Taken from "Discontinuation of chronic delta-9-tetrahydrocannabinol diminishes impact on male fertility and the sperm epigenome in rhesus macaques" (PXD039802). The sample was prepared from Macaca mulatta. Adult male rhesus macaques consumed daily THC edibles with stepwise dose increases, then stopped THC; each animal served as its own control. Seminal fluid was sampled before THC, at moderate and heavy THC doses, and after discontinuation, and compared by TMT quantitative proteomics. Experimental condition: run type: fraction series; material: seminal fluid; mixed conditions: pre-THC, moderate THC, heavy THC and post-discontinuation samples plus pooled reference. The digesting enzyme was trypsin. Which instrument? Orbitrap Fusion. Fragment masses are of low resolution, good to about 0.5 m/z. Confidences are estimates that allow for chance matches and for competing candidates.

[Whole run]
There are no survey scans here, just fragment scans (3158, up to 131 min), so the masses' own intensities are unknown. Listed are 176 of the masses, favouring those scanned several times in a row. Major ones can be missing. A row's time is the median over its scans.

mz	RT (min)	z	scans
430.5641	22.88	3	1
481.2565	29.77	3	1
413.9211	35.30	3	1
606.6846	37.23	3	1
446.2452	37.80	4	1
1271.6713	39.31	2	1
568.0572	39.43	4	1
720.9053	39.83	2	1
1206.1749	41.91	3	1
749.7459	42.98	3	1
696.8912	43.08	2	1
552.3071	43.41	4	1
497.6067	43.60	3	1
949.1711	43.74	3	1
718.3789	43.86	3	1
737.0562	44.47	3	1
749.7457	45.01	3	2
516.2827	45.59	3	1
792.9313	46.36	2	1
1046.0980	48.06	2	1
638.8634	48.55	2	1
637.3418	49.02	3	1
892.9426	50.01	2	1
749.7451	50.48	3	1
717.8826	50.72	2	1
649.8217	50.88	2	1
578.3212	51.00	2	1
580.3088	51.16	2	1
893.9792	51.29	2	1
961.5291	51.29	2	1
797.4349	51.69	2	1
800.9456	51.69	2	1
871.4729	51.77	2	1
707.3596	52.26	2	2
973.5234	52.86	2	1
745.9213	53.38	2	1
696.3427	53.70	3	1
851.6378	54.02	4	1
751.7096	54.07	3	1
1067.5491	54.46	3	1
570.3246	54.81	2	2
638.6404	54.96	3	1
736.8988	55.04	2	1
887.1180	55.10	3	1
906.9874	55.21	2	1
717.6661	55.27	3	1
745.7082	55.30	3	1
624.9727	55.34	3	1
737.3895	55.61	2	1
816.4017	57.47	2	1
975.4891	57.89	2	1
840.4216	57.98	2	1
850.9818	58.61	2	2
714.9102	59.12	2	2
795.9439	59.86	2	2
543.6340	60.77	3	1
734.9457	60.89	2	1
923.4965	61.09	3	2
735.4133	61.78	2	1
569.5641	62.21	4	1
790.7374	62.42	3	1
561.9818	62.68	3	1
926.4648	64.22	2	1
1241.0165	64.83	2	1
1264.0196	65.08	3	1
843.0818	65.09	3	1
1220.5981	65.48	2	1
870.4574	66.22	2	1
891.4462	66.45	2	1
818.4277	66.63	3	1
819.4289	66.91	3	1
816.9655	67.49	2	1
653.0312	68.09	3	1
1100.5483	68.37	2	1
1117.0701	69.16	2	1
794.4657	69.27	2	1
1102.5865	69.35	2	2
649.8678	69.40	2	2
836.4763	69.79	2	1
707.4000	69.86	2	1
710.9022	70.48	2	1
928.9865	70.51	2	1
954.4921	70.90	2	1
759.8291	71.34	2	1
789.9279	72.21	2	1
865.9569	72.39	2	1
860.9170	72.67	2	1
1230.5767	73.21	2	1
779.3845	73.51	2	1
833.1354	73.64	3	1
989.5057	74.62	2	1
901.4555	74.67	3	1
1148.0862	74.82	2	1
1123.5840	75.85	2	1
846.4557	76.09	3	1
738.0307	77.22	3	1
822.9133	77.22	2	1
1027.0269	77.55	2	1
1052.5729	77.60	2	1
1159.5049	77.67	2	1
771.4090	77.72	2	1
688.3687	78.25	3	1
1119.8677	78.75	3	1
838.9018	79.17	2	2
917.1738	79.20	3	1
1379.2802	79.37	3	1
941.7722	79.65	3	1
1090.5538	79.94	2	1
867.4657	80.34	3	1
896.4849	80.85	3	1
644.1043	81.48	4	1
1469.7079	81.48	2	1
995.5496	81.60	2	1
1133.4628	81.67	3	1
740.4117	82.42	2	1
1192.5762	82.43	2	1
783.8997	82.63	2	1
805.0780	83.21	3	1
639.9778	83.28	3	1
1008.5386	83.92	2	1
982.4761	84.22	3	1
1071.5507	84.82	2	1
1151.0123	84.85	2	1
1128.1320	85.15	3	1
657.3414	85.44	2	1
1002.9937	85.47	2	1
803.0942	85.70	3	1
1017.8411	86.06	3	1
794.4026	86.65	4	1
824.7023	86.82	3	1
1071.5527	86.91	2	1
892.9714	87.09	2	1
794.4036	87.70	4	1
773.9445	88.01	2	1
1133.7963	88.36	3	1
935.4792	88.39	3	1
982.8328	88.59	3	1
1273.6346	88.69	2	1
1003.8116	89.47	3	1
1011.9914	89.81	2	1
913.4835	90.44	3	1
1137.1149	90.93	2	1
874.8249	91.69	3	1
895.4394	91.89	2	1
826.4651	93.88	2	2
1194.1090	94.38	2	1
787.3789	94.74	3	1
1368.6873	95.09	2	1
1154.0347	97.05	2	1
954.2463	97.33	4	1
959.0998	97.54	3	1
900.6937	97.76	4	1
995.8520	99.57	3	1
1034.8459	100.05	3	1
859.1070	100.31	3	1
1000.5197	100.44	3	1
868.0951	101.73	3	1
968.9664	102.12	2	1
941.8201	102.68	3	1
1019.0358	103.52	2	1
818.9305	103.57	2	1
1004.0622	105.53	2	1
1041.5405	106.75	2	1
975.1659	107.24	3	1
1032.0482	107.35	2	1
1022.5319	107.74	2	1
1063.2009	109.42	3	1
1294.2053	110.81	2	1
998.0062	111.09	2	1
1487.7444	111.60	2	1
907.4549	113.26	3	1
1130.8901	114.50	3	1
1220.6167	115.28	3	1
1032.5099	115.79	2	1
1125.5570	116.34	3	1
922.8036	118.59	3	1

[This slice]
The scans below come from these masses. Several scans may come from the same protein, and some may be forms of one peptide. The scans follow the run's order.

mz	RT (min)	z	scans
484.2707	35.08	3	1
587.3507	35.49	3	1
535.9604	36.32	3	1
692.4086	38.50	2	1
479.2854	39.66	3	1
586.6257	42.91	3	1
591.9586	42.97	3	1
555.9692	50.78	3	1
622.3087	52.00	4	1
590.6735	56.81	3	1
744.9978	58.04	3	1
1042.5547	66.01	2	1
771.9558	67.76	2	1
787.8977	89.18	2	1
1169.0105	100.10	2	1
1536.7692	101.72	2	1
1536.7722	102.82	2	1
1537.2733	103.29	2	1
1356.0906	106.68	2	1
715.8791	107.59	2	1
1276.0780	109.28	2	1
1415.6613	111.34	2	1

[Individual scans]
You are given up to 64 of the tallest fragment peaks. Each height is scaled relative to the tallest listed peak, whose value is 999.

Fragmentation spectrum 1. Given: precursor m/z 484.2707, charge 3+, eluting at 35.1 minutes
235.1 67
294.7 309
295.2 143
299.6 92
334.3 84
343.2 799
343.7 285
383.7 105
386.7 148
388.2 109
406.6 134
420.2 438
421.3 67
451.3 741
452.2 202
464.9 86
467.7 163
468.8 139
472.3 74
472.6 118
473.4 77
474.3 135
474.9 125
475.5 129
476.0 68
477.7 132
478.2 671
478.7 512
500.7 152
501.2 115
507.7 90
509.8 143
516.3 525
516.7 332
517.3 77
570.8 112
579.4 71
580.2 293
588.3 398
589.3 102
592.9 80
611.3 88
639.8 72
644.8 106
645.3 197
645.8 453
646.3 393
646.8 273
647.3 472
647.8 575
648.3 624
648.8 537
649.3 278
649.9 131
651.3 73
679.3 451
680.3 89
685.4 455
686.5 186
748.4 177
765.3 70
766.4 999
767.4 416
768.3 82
Interpreted peaks:
| m/z | ion |
|---|---|
| 451.3 | y1 |
| 588.3 | y2 |
| 294.7 | y2^2+ |
| 685.4 | y3 |
| 343.2 | y3^2+ |
| 386.7 | y4^2+ |
| 516.3 | y6^2+ |
| 420.2 | b1 |
| 580.2 | b2 |
| 679.3 | b3 |
| 766.4 | b4 |
| 383.7 | b4^2+ |
| 500.7 | b6^2+ |
| 748.4 | b4-H2O |
| 651.3 | a3 |
| 478.2 | p-H2O^3+ |
| 421.3 | b1 iso1 |
| 452.2 | y1 iso1 |
| 589.3 | y2 iso1 |
| 680.3 | b3 iso1 |
| 686.5 | y3 iso1 |
| 767.4 | b4 iso1 |
Candidate: (+304.21)-DC(+57.02)VSPHK(+304.21) - 0.99

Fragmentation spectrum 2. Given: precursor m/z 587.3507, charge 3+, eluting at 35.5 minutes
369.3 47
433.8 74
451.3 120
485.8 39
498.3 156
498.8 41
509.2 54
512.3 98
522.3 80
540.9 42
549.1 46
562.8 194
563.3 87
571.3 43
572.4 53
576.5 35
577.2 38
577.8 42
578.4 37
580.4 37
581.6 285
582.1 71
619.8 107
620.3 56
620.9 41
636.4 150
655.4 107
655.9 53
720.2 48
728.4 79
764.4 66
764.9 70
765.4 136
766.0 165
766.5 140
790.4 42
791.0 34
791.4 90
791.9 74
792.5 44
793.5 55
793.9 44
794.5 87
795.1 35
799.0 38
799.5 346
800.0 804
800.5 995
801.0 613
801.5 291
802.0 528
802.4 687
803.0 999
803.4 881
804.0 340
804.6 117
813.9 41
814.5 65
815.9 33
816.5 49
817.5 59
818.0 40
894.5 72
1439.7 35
Interpreted peaks:
| m/z | ion |
|---|---|
| 451.3 | y1 |
| 522.3 | y2 |
| 636.4 | y3 |
| 765.4 | y4 |
| 894.5 | y5 |
| 512.3 | y6^2+ |
| 369.3 | b1^2+ |
| 433.8 | b2^2+ |
| 498.3 | b3^2+ |
| 562.8 | b4^2+ |
| 619.8 | b5^2+ |
| 655.4 | b6^2+ |
| 581.6 | p-H2O^3+ |
Candidate: (+304.21)-K(+304.21)EEENAK(+304.21) - 0.90

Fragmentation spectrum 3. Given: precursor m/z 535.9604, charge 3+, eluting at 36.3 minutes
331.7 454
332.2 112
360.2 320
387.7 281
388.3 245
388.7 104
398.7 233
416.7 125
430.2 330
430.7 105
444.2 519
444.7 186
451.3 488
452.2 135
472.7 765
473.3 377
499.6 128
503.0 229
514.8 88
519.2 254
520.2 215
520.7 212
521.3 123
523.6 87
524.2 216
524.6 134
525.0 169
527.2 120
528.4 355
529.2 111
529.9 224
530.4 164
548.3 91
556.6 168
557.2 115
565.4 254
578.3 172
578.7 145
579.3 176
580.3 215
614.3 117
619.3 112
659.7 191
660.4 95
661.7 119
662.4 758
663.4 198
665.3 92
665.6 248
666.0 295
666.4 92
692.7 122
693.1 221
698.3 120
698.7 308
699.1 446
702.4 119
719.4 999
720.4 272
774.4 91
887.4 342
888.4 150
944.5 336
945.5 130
Interpreted peaks:
| m/z | ion |
|---|---|
| 451.3 | y1 |
| 565.4 | y2 |
| 662.4 | y3 |
| 331.7 | y3^2+ |
| 719.4 | y4 |
| 360.2 | y4^2+ |
| 416.7 | y5^2+ |
| 614.3 | b3 |
| 774.4 | b4 |
| 387.7 | b4^2+ |
| 887.4 | b5 |
| 444.2 | b5^2+ |
| 944.5 | b6 |
| 472.7 | b6^2+ |
| 578.3 | b8^2+ |
| 548.3 | y2-NH3 |
| 452.2 | y1 iso1 |
| 663.4 | y3 iso1 |
| 720.4 | y4 iso1 |
| 888.4 | b5 iso1 |
| 945.5 | b6 iso1 |
Candidate: (+304.21)-HGDC(+57.02)IGPNK(+304.21) - 0.99

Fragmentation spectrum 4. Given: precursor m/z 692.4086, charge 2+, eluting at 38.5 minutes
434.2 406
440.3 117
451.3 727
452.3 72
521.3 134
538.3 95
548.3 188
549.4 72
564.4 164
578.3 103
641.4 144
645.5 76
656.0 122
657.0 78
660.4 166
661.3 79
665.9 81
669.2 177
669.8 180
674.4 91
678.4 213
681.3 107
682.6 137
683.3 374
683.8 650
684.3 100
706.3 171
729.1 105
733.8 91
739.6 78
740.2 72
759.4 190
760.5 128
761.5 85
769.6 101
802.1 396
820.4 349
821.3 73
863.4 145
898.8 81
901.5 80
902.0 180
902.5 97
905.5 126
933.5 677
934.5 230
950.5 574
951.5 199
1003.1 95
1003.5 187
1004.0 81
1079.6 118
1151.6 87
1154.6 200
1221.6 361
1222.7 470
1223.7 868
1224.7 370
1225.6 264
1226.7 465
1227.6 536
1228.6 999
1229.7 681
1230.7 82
Interpreted peaks:
| m/z | ion |
|---|---|
| 451.3 | y1 |
| 564.4 | y2 |
| 678.4 | y3 |
| 863.4 | y5 |
| 950.5 | y6 |
| 434.2 | b1 |
| 521.3 | b2 |
| 578.3 | b3 |
| 706.3 | b4 |
| 820.4 | b5 |
| 933.5 | b6 |
| 660.4 | y3-H2O |
| 905.5 | a6 |
| 683.3 | p-H2O^2+ |
| 452.3 | y1 iso1 |
| 821.3 | b5 iso1 |
| 934.5 | b6 iso1 |
| 951.5 | y6 iso1 |
Candidate: (+304.21)-ESGQNIK(+304.21) - 0.99

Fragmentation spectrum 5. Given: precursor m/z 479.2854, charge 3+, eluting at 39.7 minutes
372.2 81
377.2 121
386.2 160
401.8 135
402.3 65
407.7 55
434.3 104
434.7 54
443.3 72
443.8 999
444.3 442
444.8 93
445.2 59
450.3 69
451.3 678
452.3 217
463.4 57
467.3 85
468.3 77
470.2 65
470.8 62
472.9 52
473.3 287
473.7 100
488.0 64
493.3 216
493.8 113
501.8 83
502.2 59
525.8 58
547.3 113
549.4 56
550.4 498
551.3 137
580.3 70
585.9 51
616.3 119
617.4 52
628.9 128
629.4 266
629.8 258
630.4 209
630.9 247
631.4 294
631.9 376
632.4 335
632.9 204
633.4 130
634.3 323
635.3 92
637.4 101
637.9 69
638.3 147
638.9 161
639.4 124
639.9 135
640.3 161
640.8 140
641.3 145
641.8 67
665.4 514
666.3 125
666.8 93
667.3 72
Interpreted peaks:
| m/z | ion |
|---|---|
| 451.3 | y1 |
| 550.4 | y2 |
| 665.4 | y3 |
| 401.8 | y4^2+ |
| 501.8 | y6^2+ |
| 547.3 | b2 |
| 634.3 | b3 |
| 386.2 | b4^2+ |
| 443.8 | b5^2+ |
| 452.3 | y1 iso1 |
| 551.3 | y2 iso1 |
| 635.3 | b3 iso1 |
| 666.3 | y3 iso1 |
Candidate: (+304.21)-EISHDVK(+304.21) - 0.99

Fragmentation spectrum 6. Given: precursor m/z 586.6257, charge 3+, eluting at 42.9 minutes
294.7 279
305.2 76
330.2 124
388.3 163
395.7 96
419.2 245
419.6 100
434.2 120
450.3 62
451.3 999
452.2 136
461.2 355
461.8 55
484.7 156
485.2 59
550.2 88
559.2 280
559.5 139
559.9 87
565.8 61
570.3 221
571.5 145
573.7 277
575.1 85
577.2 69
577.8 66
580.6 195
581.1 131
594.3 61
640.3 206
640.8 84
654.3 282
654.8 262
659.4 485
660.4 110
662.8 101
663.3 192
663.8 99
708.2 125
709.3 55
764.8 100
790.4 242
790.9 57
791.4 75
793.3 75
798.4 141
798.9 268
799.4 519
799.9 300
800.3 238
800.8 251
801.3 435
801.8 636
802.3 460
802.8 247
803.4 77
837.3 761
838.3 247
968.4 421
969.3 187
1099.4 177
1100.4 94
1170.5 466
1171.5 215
Interpreted peaks:
| m/z | ion |
|---|---|
| 451.3 | y1 |
| 294.7 | y2^2+ |
| 659.4 | y3 |
| 330.2 | y3^2+ |
| 790.4 | y4 |
| 395.7 | y4^2+ |
| 461.2 | y5^2+ |
| 663.3 | y8^2+ |
| 434.2 | b1 |
| 594.3 | b2 |
| 708.2 | b3 |
| 837.3 | b4 |
| 419.2 | b4^2+ |
| 968.4 | b5 |
| 484.7 | b5^2+ |
| 1099.4 | b6 |
| 550.2 | b6^2+ |
| 1170.5 | b7 |
| 570.3 | y2-H2O |
| 580.6 | p-H2O^3+ |
| 452.2 | y1 iso1 |
| 660.4 | y3 iso1 |
| 709.3 | b3 iso1 |
| 838.3 | b4 iso1 |
| 969.3 | b5 iso1 |
| 1100.4 | b6 iso1 |
| 1171.5 | b7 iso1 |
Candidate: (+304.21)-EC(+57.02)NEMMAHK(+304.21) - 0.99

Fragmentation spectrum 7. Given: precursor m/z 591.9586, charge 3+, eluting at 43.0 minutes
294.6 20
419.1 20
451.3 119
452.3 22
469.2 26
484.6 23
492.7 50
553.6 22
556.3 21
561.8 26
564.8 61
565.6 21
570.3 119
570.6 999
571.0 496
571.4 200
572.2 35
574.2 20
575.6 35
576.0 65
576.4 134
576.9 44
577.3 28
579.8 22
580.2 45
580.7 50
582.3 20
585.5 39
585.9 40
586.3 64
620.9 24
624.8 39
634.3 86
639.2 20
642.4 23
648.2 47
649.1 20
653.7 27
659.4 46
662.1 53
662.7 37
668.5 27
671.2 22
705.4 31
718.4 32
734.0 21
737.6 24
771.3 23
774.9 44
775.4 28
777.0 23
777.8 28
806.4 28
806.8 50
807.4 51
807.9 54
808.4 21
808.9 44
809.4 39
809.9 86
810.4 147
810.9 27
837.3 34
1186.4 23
Compared with scan 6, this peptide measures about 16.00 Da heavier. Shared peaks include that scan's b4, y1 and y3. Shifted by that mass, divided by the ion's charge: scan 6's b7 to 1186.4, y4 to 806.4, y5^2+ to 469.2.
Interpreted peaks:
| m/z | ion |
|---|---|
| 451.3 | y1 |
| 659.4 | y3 |
| 806.4 | y4 |
| 469.2 | y5^2+ |
| 837.3 | b4 |
| 1186.4 | b7 |
| 570.6 | y2-H2O |
| 642.4 | y3-NH3 |
| 576.4 | b2-H2O |
| 452.3 | y1 iso1 |
Candidate: (+304.21)-EC(+57.02)NEMM(+15.99)AHK(+304.21) - 0.55; (+304.21)-EC(+57.02)NEM(+15.99)MAHK(+304.21) - 0.40
Too few site-determining ions to place the modification firmly.

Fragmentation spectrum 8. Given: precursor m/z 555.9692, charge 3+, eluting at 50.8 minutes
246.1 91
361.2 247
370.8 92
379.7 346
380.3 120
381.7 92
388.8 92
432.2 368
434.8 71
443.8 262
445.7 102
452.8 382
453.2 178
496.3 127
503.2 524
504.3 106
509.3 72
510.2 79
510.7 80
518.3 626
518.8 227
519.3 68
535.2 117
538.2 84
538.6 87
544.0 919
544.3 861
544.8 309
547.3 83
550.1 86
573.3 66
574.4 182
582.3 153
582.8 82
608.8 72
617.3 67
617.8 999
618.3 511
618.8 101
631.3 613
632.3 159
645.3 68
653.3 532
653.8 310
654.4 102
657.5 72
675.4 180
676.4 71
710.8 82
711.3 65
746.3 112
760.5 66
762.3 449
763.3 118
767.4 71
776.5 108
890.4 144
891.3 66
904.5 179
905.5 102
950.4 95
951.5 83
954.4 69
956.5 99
Interpreted peaks:
| m/z | ion |
|---|---|
| 246.1 | y2 |
| 361.2 | y3 |
| 432.2 | y4 |
| 503.2 | y5 |
| 631.3 | y6 |
| 762.3 | y7 |
| 381.7 | y7^2+ |
| 890.4 | y8 |
| 445.7 | y8^2+ |
| 496.3 | y9^2+ |
| 574.4 | b3 |
| 675.4 | b4 |
| 776.5 | b5 |
| 904.5 | b6 |
| 452.8 | b6^2+ |
| 518.3 | b7^2+ |
| 617.8 | b9^2+ |
| 653.3 | b10^2+ |
| 710.8 | b11^2+ |
| 746.3 | b12^2+ |
| 657.5 | b4-H2O |
| 443.8 | b6-H2O^2+ |
| 509.3 | b7-H2O^2+ |
| 608.8 | b9-H2O^2+ |
| 582.3 | y11^2+ or b8^2+ |
| 550.1 | p-H2O^3+ |
| 504.3 | y5 iso1 |
| 632.3 | y6 iso1 |
| 676.4 | b4 iso1 |
| 763.3 | y7 iso1 |
| 891.3 | y8 iso1 |
| 905.5 | b6 iso1 |
Candidate: (+304.21)-VVATTQMQAADAR - 0.99

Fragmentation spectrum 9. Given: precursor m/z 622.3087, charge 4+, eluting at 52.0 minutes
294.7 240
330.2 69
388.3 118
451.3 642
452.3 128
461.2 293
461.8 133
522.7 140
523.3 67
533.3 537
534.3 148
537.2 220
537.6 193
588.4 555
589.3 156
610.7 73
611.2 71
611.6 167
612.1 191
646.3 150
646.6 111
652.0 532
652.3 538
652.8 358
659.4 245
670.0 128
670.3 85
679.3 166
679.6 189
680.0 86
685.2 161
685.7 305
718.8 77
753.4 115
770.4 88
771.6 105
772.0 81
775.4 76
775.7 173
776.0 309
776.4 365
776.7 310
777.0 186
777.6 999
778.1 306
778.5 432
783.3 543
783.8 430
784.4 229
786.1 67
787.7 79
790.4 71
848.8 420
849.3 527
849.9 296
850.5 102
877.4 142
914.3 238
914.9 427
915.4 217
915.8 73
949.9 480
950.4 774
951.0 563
Compared with scan 6, this peptide measures about 728.35 Da heavier. The peaks in common include scan 6's y1, y2^2+, y3, y3^2+ and y4. Moved by the same mass, divided by the ion's charge: that scan's b4^2+ to 783.3 (b10^2+ here), b5^2+ to 849.3 (b11^2+ here), b6^2+ to 914.9 (b12^2+ here).
Interpreted peaks:
| m/z | ion |
|---|---|
| 451.3 | y1 |
| 588.4 | y2 |
| 294.7 | y2^2+ |
| 659.4 | y3 |
| 330.2 | y3^2+ |
| 790.4 | y4 |
| 537.6 | y10^3+ |
| 652.3 | y13^3+ |
| 533.3 | b2 |
| 877.4 | b5 |
| 783.3 | b10^2+ |
| 849.3 | b11^2+ |
| 914.9 | b12^2+ |
| 950.4 | b13^2+ |
| 679.6 | b14^3+ |
| 452.3 | y1 iso1 |
| 534.3 | b2 iso1 |
| 589.3 | y2 iso1 |
Candidate: (+304.21)-LDQTDREC(+57.02)NEMMAHK(+304.21) - 0.99

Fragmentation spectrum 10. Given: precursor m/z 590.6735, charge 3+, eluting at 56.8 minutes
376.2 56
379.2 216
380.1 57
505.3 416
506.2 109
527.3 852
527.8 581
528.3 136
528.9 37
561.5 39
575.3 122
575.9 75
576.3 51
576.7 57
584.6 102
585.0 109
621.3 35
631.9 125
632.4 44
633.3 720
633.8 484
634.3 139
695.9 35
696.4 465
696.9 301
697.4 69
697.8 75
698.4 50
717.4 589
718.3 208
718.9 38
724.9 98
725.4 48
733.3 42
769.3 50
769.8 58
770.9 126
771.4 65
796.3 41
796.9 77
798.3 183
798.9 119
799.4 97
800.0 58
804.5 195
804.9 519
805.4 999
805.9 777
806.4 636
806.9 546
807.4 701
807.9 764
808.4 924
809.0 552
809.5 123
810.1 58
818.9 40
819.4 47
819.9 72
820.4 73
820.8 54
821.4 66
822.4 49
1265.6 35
Interpreted peaks:
| m/z | ion |
|---|---|
| 379.2 | y3 |
| 621.3 | y5 |
| 527.3 | y6^2+ |
| 1265.6 | y8 |
| 633.3 | y8^2+ |
| 376.2 | b1 |
| 505.3 | b2 |
| 717.4 | b4 |
| 575.3 | b5^2+ |
| 631.9 | b6^2+ |
| 696.4 | b7^2+ |
| 724.9 | b8^2+ |
| 798.3 | b9^2+ |
| 380.1 | y3 iso1 |
| 506.2 | b2 iso1 |
| 718.3 | b4 iso1 |
Candidate: (+304.21)-AEPDK(+304.21)IEGFR - 0.99

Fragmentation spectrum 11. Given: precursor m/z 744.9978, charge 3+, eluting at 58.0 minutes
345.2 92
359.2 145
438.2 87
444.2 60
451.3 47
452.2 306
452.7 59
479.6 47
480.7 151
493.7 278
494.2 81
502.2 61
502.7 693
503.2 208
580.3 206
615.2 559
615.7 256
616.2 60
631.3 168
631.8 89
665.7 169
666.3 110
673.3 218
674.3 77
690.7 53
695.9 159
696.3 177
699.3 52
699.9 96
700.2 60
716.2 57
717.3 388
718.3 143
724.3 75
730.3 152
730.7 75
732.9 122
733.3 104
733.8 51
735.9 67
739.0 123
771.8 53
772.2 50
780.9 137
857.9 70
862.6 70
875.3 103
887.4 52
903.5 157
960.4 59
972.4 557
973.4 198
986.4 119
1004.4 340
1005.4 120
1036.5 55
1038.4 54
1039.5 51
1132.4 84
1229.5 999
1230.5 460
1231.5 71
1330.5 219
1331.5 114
Interpreted peaks:
| m/z | ion |
|---|---|
| 673.3 | y5 |
| 875.3 | y7 |
| 438.2 | y7^2+ |
| 972.4 | y8 |
| 1132.4 | y9 |
| 1229.5 | y10 |
| 615.2 | y10^2+ |
| 1330.5 | y11 |
| 665.7 | y11^2+ |
| 580.3 | b2 |
| 717.3 | b3 |
| 359.2 | b3^2+ |
| 452.2 | b4^2+ |
| 1004.4 | b5 |
| 502.7 | b5^2+ |
| 631.3 | b7^2+ |
| 780.9 | b10^2+ |
| 699.3 | b3-H2O |
| 986.4 | b5-H2O |
| 771.8 | b10-H2O^2+ |
| 739.0 | p-H2O^3+ |
| 674.3 | y5 iso1 |
| 718.3 | b3 iso1 |
| 973.4 | y8 iso1 |
| 1005.4 | b5 iso1 |
| 1230.5 | y10 iso1 |
| 1331.5 | y11 iso1 |
Candidate: (+304.21)-C(+57.02)DHWTPC(+57.02)PSDTYAYR - 0.99

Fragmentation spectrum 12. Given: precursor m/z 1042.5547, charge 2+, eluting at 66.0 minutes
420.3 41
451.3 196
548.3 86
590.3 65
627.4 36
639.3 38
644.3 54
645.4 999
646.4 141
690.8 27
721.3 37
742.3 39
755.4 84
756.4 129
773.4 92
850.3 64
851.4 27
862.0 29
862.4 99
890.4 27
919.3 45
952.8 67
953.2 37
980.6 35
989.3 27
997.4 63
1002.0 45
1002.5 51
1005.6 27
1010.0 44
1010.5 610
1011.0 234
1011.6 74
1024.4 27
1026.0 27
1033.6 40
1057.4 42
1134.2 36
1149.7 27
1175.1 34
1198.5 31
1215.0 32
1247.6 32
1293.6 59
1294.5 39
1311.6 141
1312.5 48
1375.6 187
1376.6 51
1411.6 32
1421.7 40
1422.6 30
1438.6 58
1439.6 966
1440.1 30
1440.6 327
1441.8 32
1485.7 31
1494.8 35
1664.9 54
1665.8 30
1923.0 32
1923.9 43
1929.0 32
Interpreted peaks:
| m/z | ion |
|---|---|
| 451.3 | y1 |
| 548.3 | y2 |
| 645.4 | y3 |
| 773.4 | y4 |
| 1494.8 | y10 |
| 1664.9 | y12 |
| 420.3 | b1 |
| 590.3 | b3 |
| 721.3 | b4 |
| 850.3 | b5 |
| 997.4 | b6 |
| 1198.5 | b8 |
| 1311.6 | b9 |
| 1439.6 | b10 |
| 627.4 | y3-H2O |
| 755.4 | y4-H2O |
| 756.4 | y4-NH3 |
| 1293.6 | b9-H2O |
| 1421.7 | b10-H2O |
| 1411.6 | a10 |
| 1033.6 | p-H2O^2+ |
| 646.4 | y3 iso1 |
| 851.4 | b5 iso1 |
| 1312.5 | b9 iso1 |
| 1665.8 | y12 iso1 |
Candidate: (+304.21)-DAVMEM(+15.99)NSIQPPK(+304.21) - 0.99

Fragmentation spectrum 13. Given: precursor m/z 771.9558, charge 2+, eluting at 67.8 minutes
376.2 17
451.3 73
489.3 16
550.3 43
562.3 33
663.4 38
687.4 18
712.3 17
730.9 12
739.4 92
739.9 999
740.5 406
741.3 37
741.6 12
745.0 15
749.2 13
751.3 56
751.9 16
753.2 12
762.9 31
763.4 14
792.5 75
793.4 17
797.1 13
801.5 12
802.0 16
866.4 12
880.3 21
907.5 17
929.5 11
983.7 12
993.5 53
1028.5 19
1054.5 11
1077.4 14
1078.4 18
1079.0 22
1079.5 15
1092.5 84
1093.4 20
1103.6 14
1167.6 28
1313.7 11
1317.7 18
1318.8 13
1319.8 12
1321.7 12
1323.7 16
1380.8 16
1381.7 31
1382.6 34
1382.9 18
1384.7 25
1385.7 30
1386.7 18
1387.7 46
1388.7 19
Interpreted peaks:
| m/z | ion |
|---|---|
| 451.3 | y1 |
| 550.3 | y2 |
| 663.4 | y3 |
| 792.5 | y4 |
| 1167.6 | y7 |
| 751.3 | b4 |
| 880.3 | b5 |
| 993.5 | b6 |
| 1092.5 | b7 |
| 762.9 | p-H2O^2+ |
| 793.4 | y4 iso1 |
| 1093.4 | b7 iso1 |
Candidate: (+304.21)-ALM(+15.99)DEIVK(+304.21) - 0.99

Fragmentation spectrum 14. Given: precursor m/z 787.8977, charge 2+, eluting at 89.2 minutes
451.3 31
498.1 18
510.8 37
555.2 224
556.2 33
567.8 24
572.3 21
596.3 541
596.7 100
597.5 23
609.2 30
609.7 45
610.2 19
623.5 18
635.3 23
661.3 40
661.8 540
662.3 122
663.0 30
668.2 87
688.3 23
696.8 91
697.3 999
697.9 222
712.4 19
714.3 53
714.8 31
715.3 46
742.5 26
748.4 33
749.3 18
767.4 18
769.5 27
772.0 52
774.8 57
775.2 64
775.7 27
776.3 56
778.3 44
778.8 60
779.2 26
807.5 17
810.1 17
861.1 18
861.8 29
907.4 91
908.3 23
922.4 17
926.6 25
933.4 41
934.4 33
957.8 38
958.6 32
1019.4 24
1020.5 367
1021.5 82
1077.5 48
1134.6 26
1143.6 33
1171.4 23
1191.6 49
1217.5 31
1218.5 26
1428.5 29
Interpreted peaks:
| m/z | ion |
|---|---|
| 498.1 | y5 |
| 555.2 | y6 |
| 668.2 | y7 |
| 1171.4 | y11 |
| 907.4 | b5 |
| 1020.5 | b6 |
| 1077.5 | b7 |
| 1134.6 | b8 |
| 1191.6 | b9 |
| 778.8 | p-H2O^2+ |
| 556.2 | y6 iso1 |
| 908.3 | b5 iso1 |
| 1021.5 | b6 iso1 |
Candidate: (+304.21)-VNEM(+15.99)IIGGGMAY - 0.99

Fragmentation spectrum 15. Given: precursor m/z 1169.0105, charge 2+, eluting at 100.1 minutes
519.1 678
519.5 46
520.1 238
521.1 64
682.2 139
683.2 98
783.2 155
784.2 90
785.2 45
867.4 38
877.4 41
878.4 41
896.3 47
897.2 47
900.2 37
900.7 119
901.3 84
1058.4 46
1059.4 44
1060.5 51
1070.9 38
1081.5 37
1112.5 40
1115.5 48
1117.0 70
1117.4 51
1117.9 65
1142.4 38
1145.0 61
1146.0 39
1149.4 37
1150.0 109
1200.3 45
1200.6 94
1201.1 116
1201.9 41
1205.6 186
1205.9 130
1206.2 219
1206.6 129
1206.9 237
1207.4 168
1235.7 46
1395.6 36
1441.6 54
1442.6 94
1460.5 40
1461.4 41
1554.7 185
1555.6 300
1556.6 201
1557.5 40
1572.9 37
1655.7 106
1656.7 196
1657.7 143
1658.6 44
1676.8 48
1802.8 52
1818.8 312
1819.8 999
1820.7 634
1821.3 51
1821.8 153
Interpreted peaks:
| m/z | ion |
|---|---|
| 519.1 | y4 |
| 682.2 | y5 |
| 783.2 | y6 |
| 896.3 | y7 |
| 1142.4 | y9 |
| 1460.5 | y12 |
| 1656.7 | y14 |
| 877.4 | b5 |
| 1441.6 | b10 |
| 1554.7 | b11 |
| 1655.7 | b12 |
| 1818.8 | b13 |
| 1442.6 | y12-H2O |
| 784.2 | y6 iso1 |
| 1461.4 | y12 iso1 |
| 1657.7 | y14 iso1 |
Candidate: (+304.21)-DFNPVC(+57.02)GTDMITYPNEC(+57.02) - 0.90

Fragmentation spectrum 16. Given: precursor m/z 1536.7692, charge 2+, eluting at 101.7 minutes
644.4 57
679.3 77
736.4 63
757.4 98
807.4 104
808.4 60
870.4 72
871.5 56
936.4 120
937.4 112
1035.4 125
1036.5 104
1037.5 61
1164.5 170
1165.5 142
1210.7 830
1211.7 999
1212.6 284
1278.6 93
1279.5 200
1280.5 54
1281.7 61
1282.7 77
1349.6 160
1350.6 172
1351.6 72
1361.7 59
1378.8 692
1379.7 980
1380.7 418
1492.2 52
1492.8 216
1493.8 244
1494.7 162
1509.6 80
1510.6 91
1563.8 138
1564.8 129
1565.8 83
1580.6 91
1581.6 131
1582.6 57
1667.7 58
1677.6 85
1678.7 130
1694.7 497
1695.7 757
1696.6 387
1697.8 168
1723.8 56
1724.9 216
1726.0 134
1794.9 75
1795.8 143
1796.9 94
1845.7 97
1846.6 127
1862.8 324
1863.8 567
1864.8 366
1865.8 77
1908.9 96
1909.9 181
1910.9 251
Interpreted peaks:
| m/z | ion |
|---|---|
| 644.4 | y5 |
| 757.4 | y6 |
| 870.4 | y7 |
| 1210.7 | y11 |
| 1281.7 | y12 |
| 1378.8 | y13 |
| 1492.8 | y14 |
| 1563.8 | y15 |
| 1723.8 | y16 |
| 1794.9 | y17 |
| 1908.9 | y18 |
| 679.3 | b3 |
| 736.4 | b4 |
| 807.4 | b5 |
| 936.4 | b6 |
| 1035.4 | b7 |
| 1164.5 | b8 |
| 1278.6 | b9 |
| 1349.6 | b10 |
| 1509.6 | b11 |
| 1580.6 | b12 |
| 1694.7 | b13 |
| 1862.8 | b15 |
| 1361.7 | y13-NH3 |
| 1677.6 | b13-NH3 |
| 1845.7 | b15-NH3 |
| 808.4 | b5 iso1 |
| 1036.5 | b7 iso1 |
| 1165.5 | b8 iso1 |
| 1493.8 | y14 iso1 |
| 1510.6 | b11 iso1 |
| 1564.8 | y15 iso1 |
| 1846.6 | b15-NH3 iso1 |
Candidate: (+304.21)-DC(+57.02)VGAEVENAC(+57.02)ANPAPGSVILLENLR - 0.99

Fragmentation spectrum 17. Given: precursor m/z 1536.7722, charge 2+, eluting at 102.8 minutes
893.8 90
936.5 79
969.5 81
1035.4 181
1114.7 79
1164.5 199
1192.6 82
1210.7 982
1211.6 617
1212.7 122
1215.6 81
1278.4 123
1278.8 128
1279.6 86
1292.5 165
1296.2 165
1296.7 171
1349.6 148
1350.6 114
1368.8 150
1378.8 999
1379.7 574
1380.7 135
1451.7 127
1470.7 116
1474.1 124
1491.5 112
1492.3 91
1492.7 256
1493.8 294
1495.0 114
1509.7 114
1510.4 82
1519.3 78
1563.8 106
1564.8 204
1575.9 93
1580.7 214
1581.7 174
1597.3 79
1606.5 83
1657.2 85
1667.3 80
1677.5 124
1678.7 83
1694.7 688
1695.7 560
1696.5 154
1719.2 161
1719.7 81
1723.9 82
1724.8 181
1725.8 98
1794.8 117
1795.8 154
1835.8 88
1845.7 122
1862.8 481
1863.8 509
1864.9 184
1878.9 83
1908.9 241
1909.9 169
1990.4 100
Same precursor as scan 16. The peaks in common include that scan's b15, y11, y13, y14, y15, y16, y17 and y18.
Interpreted peaks:
| m/z | ion |
|---|---|
| 969.5 | y8 |
| 1210.7 | y11 |
| 1378.8 | y13 |
| 1492.7 | y14 |
| 1563.8 | y15 |
| 1723.9 | y16 |
| 1794.8 | y17 |
| 1908.9 | y18 |
| 936.5 | b6 |
| 1035.4 | b7 |
| 1164.5 | b8 |
| 1349.6 | b10 |
| 1509.7 | b11 |
| 1580.7 | b12 |
| 1694.7 | b13 |
| 1862.8 | b15 |
| 1845.7 | b15-NH3 |
| 1211.6 | y11 iso1 |
| 1350.6 | b10 iso1 |
| 1379.7 | y13 iso1 |
| 1493.8 | y14 iso1 |
| 1581.7 | b12 iso1 |
| 1695.7 | b13 iso1 |
| 1795.8 | y17 iso1 |
| 1863.8 | b15 iso1 |
| 1909.9 | y18 iso1 |
Candidate: (+304.21)-DC(+57.02)VGAEVENAC(+57.02)ANPAPGSVILLENLR - 0.90

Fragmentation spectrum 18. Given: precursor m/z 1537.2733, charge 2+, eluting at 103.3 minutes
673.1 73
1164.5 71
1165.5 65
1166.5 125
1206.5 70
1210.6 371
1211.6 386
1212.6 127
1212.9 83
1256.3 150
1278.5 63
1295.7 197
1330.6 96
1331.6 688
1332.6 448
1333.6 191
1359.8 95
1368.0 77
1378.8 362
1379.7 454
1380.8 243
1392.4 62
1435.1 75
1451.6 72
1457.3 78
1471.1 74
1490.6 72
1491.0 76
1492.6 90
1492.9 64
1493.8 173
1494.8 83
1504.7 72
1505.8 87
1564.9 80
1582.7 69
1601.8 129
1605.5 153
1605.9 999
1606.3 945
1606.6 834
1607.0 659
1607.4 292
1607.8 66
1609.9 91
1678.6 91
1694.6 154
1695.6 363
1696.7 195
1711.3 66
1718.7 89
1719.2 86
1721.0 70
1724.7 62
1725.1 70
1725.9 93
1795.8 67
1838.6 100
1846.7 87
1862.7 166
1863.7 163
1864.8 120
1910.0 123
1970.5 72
Relative to scan 17, the neutral mass is about 1.00 Da heavier. Shared peaks include scan 17's b8, y11 and y13.
Interpreted peaks:
| m/z | ion |
|---|---|
| 1210.6 | y11 |
| 1378.8 | y13 |
| 1493.8 | y14 |
| 1564.9 | y15 |
| 1724.7 | y16 |
| 1795.8 | y17 |
| 1910.0 | y18 |
| 1164.5 | b8 |
| 1278.5 | b9 |
| 1695.6 | b13 |
| 1331.6 | b10-H2O |
| 1492.6 | b11-NH3 |
| 1678.6 | b13-NH3 |
| 1846.7 | b15-NH3 |
| 1165.5 | b8 iso1 |
| 1332.6 | b10-H2O iso1 |
| 1494.8 | y14 iso1 |
| 1696.7 | b13 iso1 |
Candidate: (+304.21)-DC(+57.02)VGAEVENAC(+57.02)AN(+0.98)PAPGSVILLENLR - 0.80; (+304.21)-DC(+57.02)VGAEVENAC(+57.02)ANPAPGSVILLEN(+0.98)LR - 0.05
Too few site-determining ions to place the modification firmly.

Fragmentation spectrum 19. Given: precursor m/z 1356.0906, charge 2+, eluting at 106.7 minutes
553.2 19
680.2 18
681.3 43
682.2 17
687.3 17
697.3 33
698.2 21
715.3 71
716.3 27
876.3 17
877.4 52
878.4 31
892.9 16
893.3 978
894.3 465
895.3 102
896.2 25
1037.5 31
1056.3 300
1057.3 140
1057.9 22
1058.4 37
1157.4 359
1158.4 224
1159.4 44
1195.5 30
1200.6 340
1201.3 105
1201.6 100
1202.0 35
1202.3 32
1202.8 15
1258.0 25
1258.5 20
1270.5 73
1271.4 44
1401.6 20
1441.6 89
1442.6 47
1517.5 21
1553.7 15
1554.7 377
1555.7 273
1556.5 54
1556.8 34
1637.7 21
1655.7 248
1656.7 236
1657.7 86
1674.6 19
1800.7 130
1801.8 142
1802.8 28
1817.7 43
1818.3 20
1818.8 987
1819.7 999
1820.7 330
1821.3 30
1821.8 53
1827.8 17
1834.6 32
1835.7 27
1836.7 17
Relative to scan 15, the neutral mass is about 374.16 Da heavier. Shared peaks include scan 15's b5, b10, b11, b12 and b13. Moved by the same mass: that scan's y4 to 893.3 (y7 here), y5 to 1056.3 (y8 here), y6 to 1157.4 (y9 here), y7 to 1270.5 (y10 here), y12 to 1834.6 (y15 here).
Interpreted peaks:
| m/z | ion |
|---|---|
| 553.2 | y4 |
| 682.2 | y5 |
| 893.3 | y7 |
| 1056.3 | y8 |
| 1157.4 | y9 |
| 1270.5 | y10 |
| 1401.6 | y11 |
| 1834.6 | y15 |
| 681.3 | b3 |
| 877.4 | b5 |
| 1037.5 | b6 |
| 1195.5 | b8 |
| 1441.6 | b10 |
| 1554.7 | b11 |
| 1655.7 | b12 |
| 1818.8 | b13 |
| 876.3 | y7-NH3 |
| 1817.7 | y15-NH3 |
| 1637.7 | b12-H2O |
| 1800.7 | b13-H2O |
| 878.4 | b5 iso1 |
| 894.3 | y7 iso1 |
| 1057.3 | y8 iso1 |
| 1158.4 | y9 iso1 |
| 1271.4 | y10 iso1 |
| 1442.6 | b10 iso1 |
| 1555.7 | b11 iso1 |
| 1656.7 | b12 iso1 |
| 1819.7 | b13 iso1 |
| 1835.7 | y15 iso1 |
Candidate: (+304.21)-DFNPVC(+57.02)GTDMITYPNEC(+57.02)TLC(+57.02) - 0.99

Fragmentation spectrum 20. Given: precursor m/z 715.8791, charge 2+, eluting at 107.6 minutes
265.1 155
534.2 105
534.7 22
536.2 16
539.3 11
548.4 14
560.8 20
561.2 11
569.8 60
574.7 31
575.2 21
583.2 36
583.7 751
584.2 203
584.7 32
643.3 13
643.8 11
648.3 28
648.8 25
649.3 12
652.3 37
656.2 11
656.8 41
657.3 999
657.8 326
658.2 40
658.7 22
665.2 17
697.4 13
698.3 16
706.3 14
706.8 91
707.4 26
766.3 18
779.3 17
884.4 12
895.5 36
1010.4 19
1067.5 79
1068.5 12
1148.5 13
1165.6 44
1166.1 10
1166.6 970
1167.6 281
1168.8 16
Interpreted peaks: -
Candidate: unassigned

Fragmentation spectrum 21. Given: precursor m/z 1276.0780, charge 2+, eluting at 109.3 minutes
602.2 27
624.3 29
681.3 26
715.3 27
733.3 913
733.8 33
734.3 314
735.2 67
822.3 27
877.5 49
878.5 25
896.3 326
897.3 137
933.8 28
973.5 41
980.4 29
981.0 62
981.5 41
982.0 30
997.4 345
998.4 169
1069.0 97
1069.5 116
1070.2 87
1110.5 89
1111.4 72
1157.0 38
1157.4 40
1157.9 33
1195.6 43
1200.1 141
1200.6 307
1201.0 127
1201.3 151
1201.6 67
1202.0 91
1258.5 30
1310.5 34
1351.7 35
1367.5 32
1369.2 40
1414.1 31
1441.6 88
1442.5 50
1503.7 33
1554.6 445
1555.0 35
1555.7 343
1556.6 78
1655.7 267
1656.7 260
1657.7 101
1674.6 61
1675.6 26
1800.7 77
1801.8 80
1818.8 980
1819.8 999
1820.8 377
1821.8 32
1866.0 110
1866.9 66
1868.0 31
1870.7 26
Relative to scan 19, the neutral mass is about 160.03 Da lighter. Recurring here: scan 19's b3, b5, b8, b10, b11, b12 and b13. Shifted by that mass: that scan's y7 to 733.3 (y6 here), y8 to 896.3 (y7 here), y9 to 997.4 (y8 here), y10 to 1110.5 (y9 here), y15 to 1674.6 (y14 here).
Interpreted peaks:
| m/z | ion |
|---|---|
| 733.3 | y6 |
| 896.3 | y7 |
| 997.4 | y8 |
| 1110.5 | y9 |
| 1674.6 | y14 |
| 1870.7 | y16 |
| 681.3 | b3 |
| 877.5 | b5 |
| 1195.6 | b8 |
| 1310.5 | b9 |
| 1441.6 | b10 |
| 1554.6 | b11 |
| 1655.7 | b12 |
| 1818.8 | b13 |
| 715.3 | y6-H2O |
| 980.4 | y8-NH3 |
| 1800.7 | b13-H2O |
| 878.5 | b5 iso1 |
| 897.3 | y7 iso1 |
| 998.4 | y8 iso1 |
| 1111.4 | y9 iso1 |
| 1442.5 | b10 iso1 |
| 1656.7 | b12 iso1 |
| 1675.6 | y14 iso1 |
| 1819.8 | b13 iso1 |
Candidate: (+304.21)-DFNPVC(+57.02)GTDMITYPNEC(+57.02)TL - 0.90

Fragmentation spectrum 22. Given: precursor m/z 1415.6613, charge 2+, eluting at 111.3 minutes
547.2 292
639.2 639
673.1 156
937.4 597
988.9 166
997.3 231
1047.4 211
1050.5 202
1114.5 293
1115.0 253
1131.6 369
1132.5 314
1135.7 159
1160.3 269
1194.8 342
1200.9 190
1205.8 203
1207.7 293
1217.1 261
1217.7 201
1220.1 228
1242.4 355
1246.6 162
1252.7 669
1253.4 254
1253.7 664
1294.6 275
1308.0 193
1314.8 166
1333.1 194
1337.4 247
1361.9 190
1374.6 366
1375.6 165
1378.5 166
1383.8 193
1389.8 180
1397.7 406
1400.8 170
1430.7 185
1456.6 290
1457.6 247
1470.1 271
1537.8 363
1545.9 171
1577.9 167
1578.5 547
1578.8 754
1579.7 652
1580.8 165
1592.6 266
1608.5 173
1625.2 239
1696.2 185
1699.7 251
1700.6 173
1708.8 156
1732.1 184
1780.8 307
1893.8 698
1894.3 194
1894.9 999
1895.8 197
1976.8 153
Interpreted peaks:
| m/z | ion |
|---|---|
| 639.2 | y6 |
| 937.4 | y9 |
| 1050.5 | y10 |
| 1456.6 | y13 |
| 1699.7 | y15 |
| 547.2 | b2 |
| 1131.6 | b7 |
| 1246.6 | b8 |
| 1374.6 | b9 |
| 1537.8 | b10 |
| 1780.8 | b12 |
| 1893.8 | b13 |
| 1114.5 | b7-NH3 |
| 1132.5 | b7 iso1 |
| 1375.6 | b9 iso1 |
| 1457.6 | y13 iso1 |
| 1700.6 | y15 iso1 |
Candidate: (+304.21)-EIPENLMDQYNEINAISTAC(+57.02)SN - 0.85

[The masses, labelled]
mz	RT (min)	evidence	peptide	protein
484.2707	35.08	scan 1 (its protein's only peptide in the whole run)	(+304.21)-DC(+57.02)VSPHK(+304.21)	B4GALT1 (rests on one peptide)
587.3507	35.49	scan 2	(+304.21)-K(+304.21)EEENAK(+304.21)	Solute carrier family 2, facilitated glucose transporter member 3 (F7GR02)
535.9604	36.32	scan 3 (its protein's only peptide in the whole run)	(+304.21)-HGDC(+57.02)IGPNK(+304.21)	NPNT (rests on one peptide)
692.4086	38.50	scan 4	(+304.21)-ESGQNIK(+304.21)	SPINK2
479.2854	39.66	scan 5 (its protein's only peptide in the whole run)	(+304.21)-EISHDVK(+304.21)	APLP2 (rests on one peptide)
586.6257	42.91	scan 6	(+304.21)-EC(+57.02)NEMMAHK(+304.21)	RNASE10
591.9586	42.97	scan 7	(+304.21)-EC(+57.02)NEMM(+15.99)AHK(+304.21) (site uncertain)	RNASE10
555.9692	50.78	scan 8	(+304.21)-VVATTQMQAADAR	ANPEP
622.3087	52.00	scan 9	(+304.21)-LDQTDREC(+57.02)NEMMAHK(+304.21)	RNASE10
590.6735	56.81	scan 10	(+304.21)-AEPDK(+304.21)IEGFR	PGK2
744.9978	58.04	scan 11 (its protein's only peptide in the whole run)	(+304.21)-C(+57.02)DHWTPC(+57.02)PSDTYAYR	BACE2 (rests on one peptide)
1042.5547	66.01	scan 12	(+304.21)-DAVMEM(+15.99)NSIQPPK(+304.21)	Solute carrier family 2, facilitated glucose transporter member 3 (F7GR02)
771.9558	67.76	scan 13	(+304.21)-ALM(+15.99)DEIVK(+304.21)	PGK2
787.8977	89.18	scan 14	(+304.21)-VNEM(+15.99)IIGGGMAY	PGK2
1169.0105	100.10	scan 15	(+304.21)-DFNPVC(+57.02)GTDMITYPNEC(+57.02)	SPINK2
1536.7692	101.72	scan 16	(+304.21)-DC(+57.02)VGAEVENAC(+57.02)ANPAPGSVILLENLR	PGK2
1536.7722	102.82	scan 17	(+304.21)-DC(+57.02)VGAEVENAC(+57.02)ANPAPGSVILLENLR	PGK2
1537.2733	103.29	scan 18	(+304.21)-DC(+57.02)VGAEVENAC(+57.02)AN(+0.98)PAPGSVILLENLR (site uncertain)	PGK2
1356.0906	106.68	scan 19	(+304.21)-DFNPVC(+57.02)GTDMITYPNEC(+57.02)TLC(+57.02)	SPINK2
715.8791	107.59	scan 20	unassigned	-
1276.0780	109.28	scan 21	(+304.21)-DFNPVC(+57.02)GTDMITYPNEC(+57.02)TL	SPINK2
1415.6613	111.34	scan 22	(+304.21)-EIPENLMDQYNEINAISTAC(+57.02)SN	ANPEP

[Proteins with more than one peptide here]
- Scans 2 and 12: 2 peptides of Solute carrier family 2, facilitated glucose transporter member 3 (LOC715795, F7GR02). These scans cover residues 256-262 and 517-529 of its 535 residues.
- Scans 4, 15, 19 and 21: 4 peptides of Serine peptidase inhibitor, Kazal type 2 (SPINK2, A0A5F8AE39). These scans cover residues 155-174 and 179-185 of its 192 residues.
- Scans 6, 7 and 9: 2 peptides of Inactive ribonuclease-like protein 10 (RNASE10, F6T0X8). These scans cover residues 167-181 of its 270 residues.
- Scans 8 and 22: 2 peptides of Aminopeptidase (ANPEP, F6VKN1). These scans cover residues 207-219 and 741-762 of its 966 residues.
- Scans 10, 13, 14, 16, 17 and 18: 4 peptides of Phosphoglycerate kinase (PGK2, F7H0D2). These scans cover residues 78-103, 122-131, 211-222 and 334-341 of its 377 residues.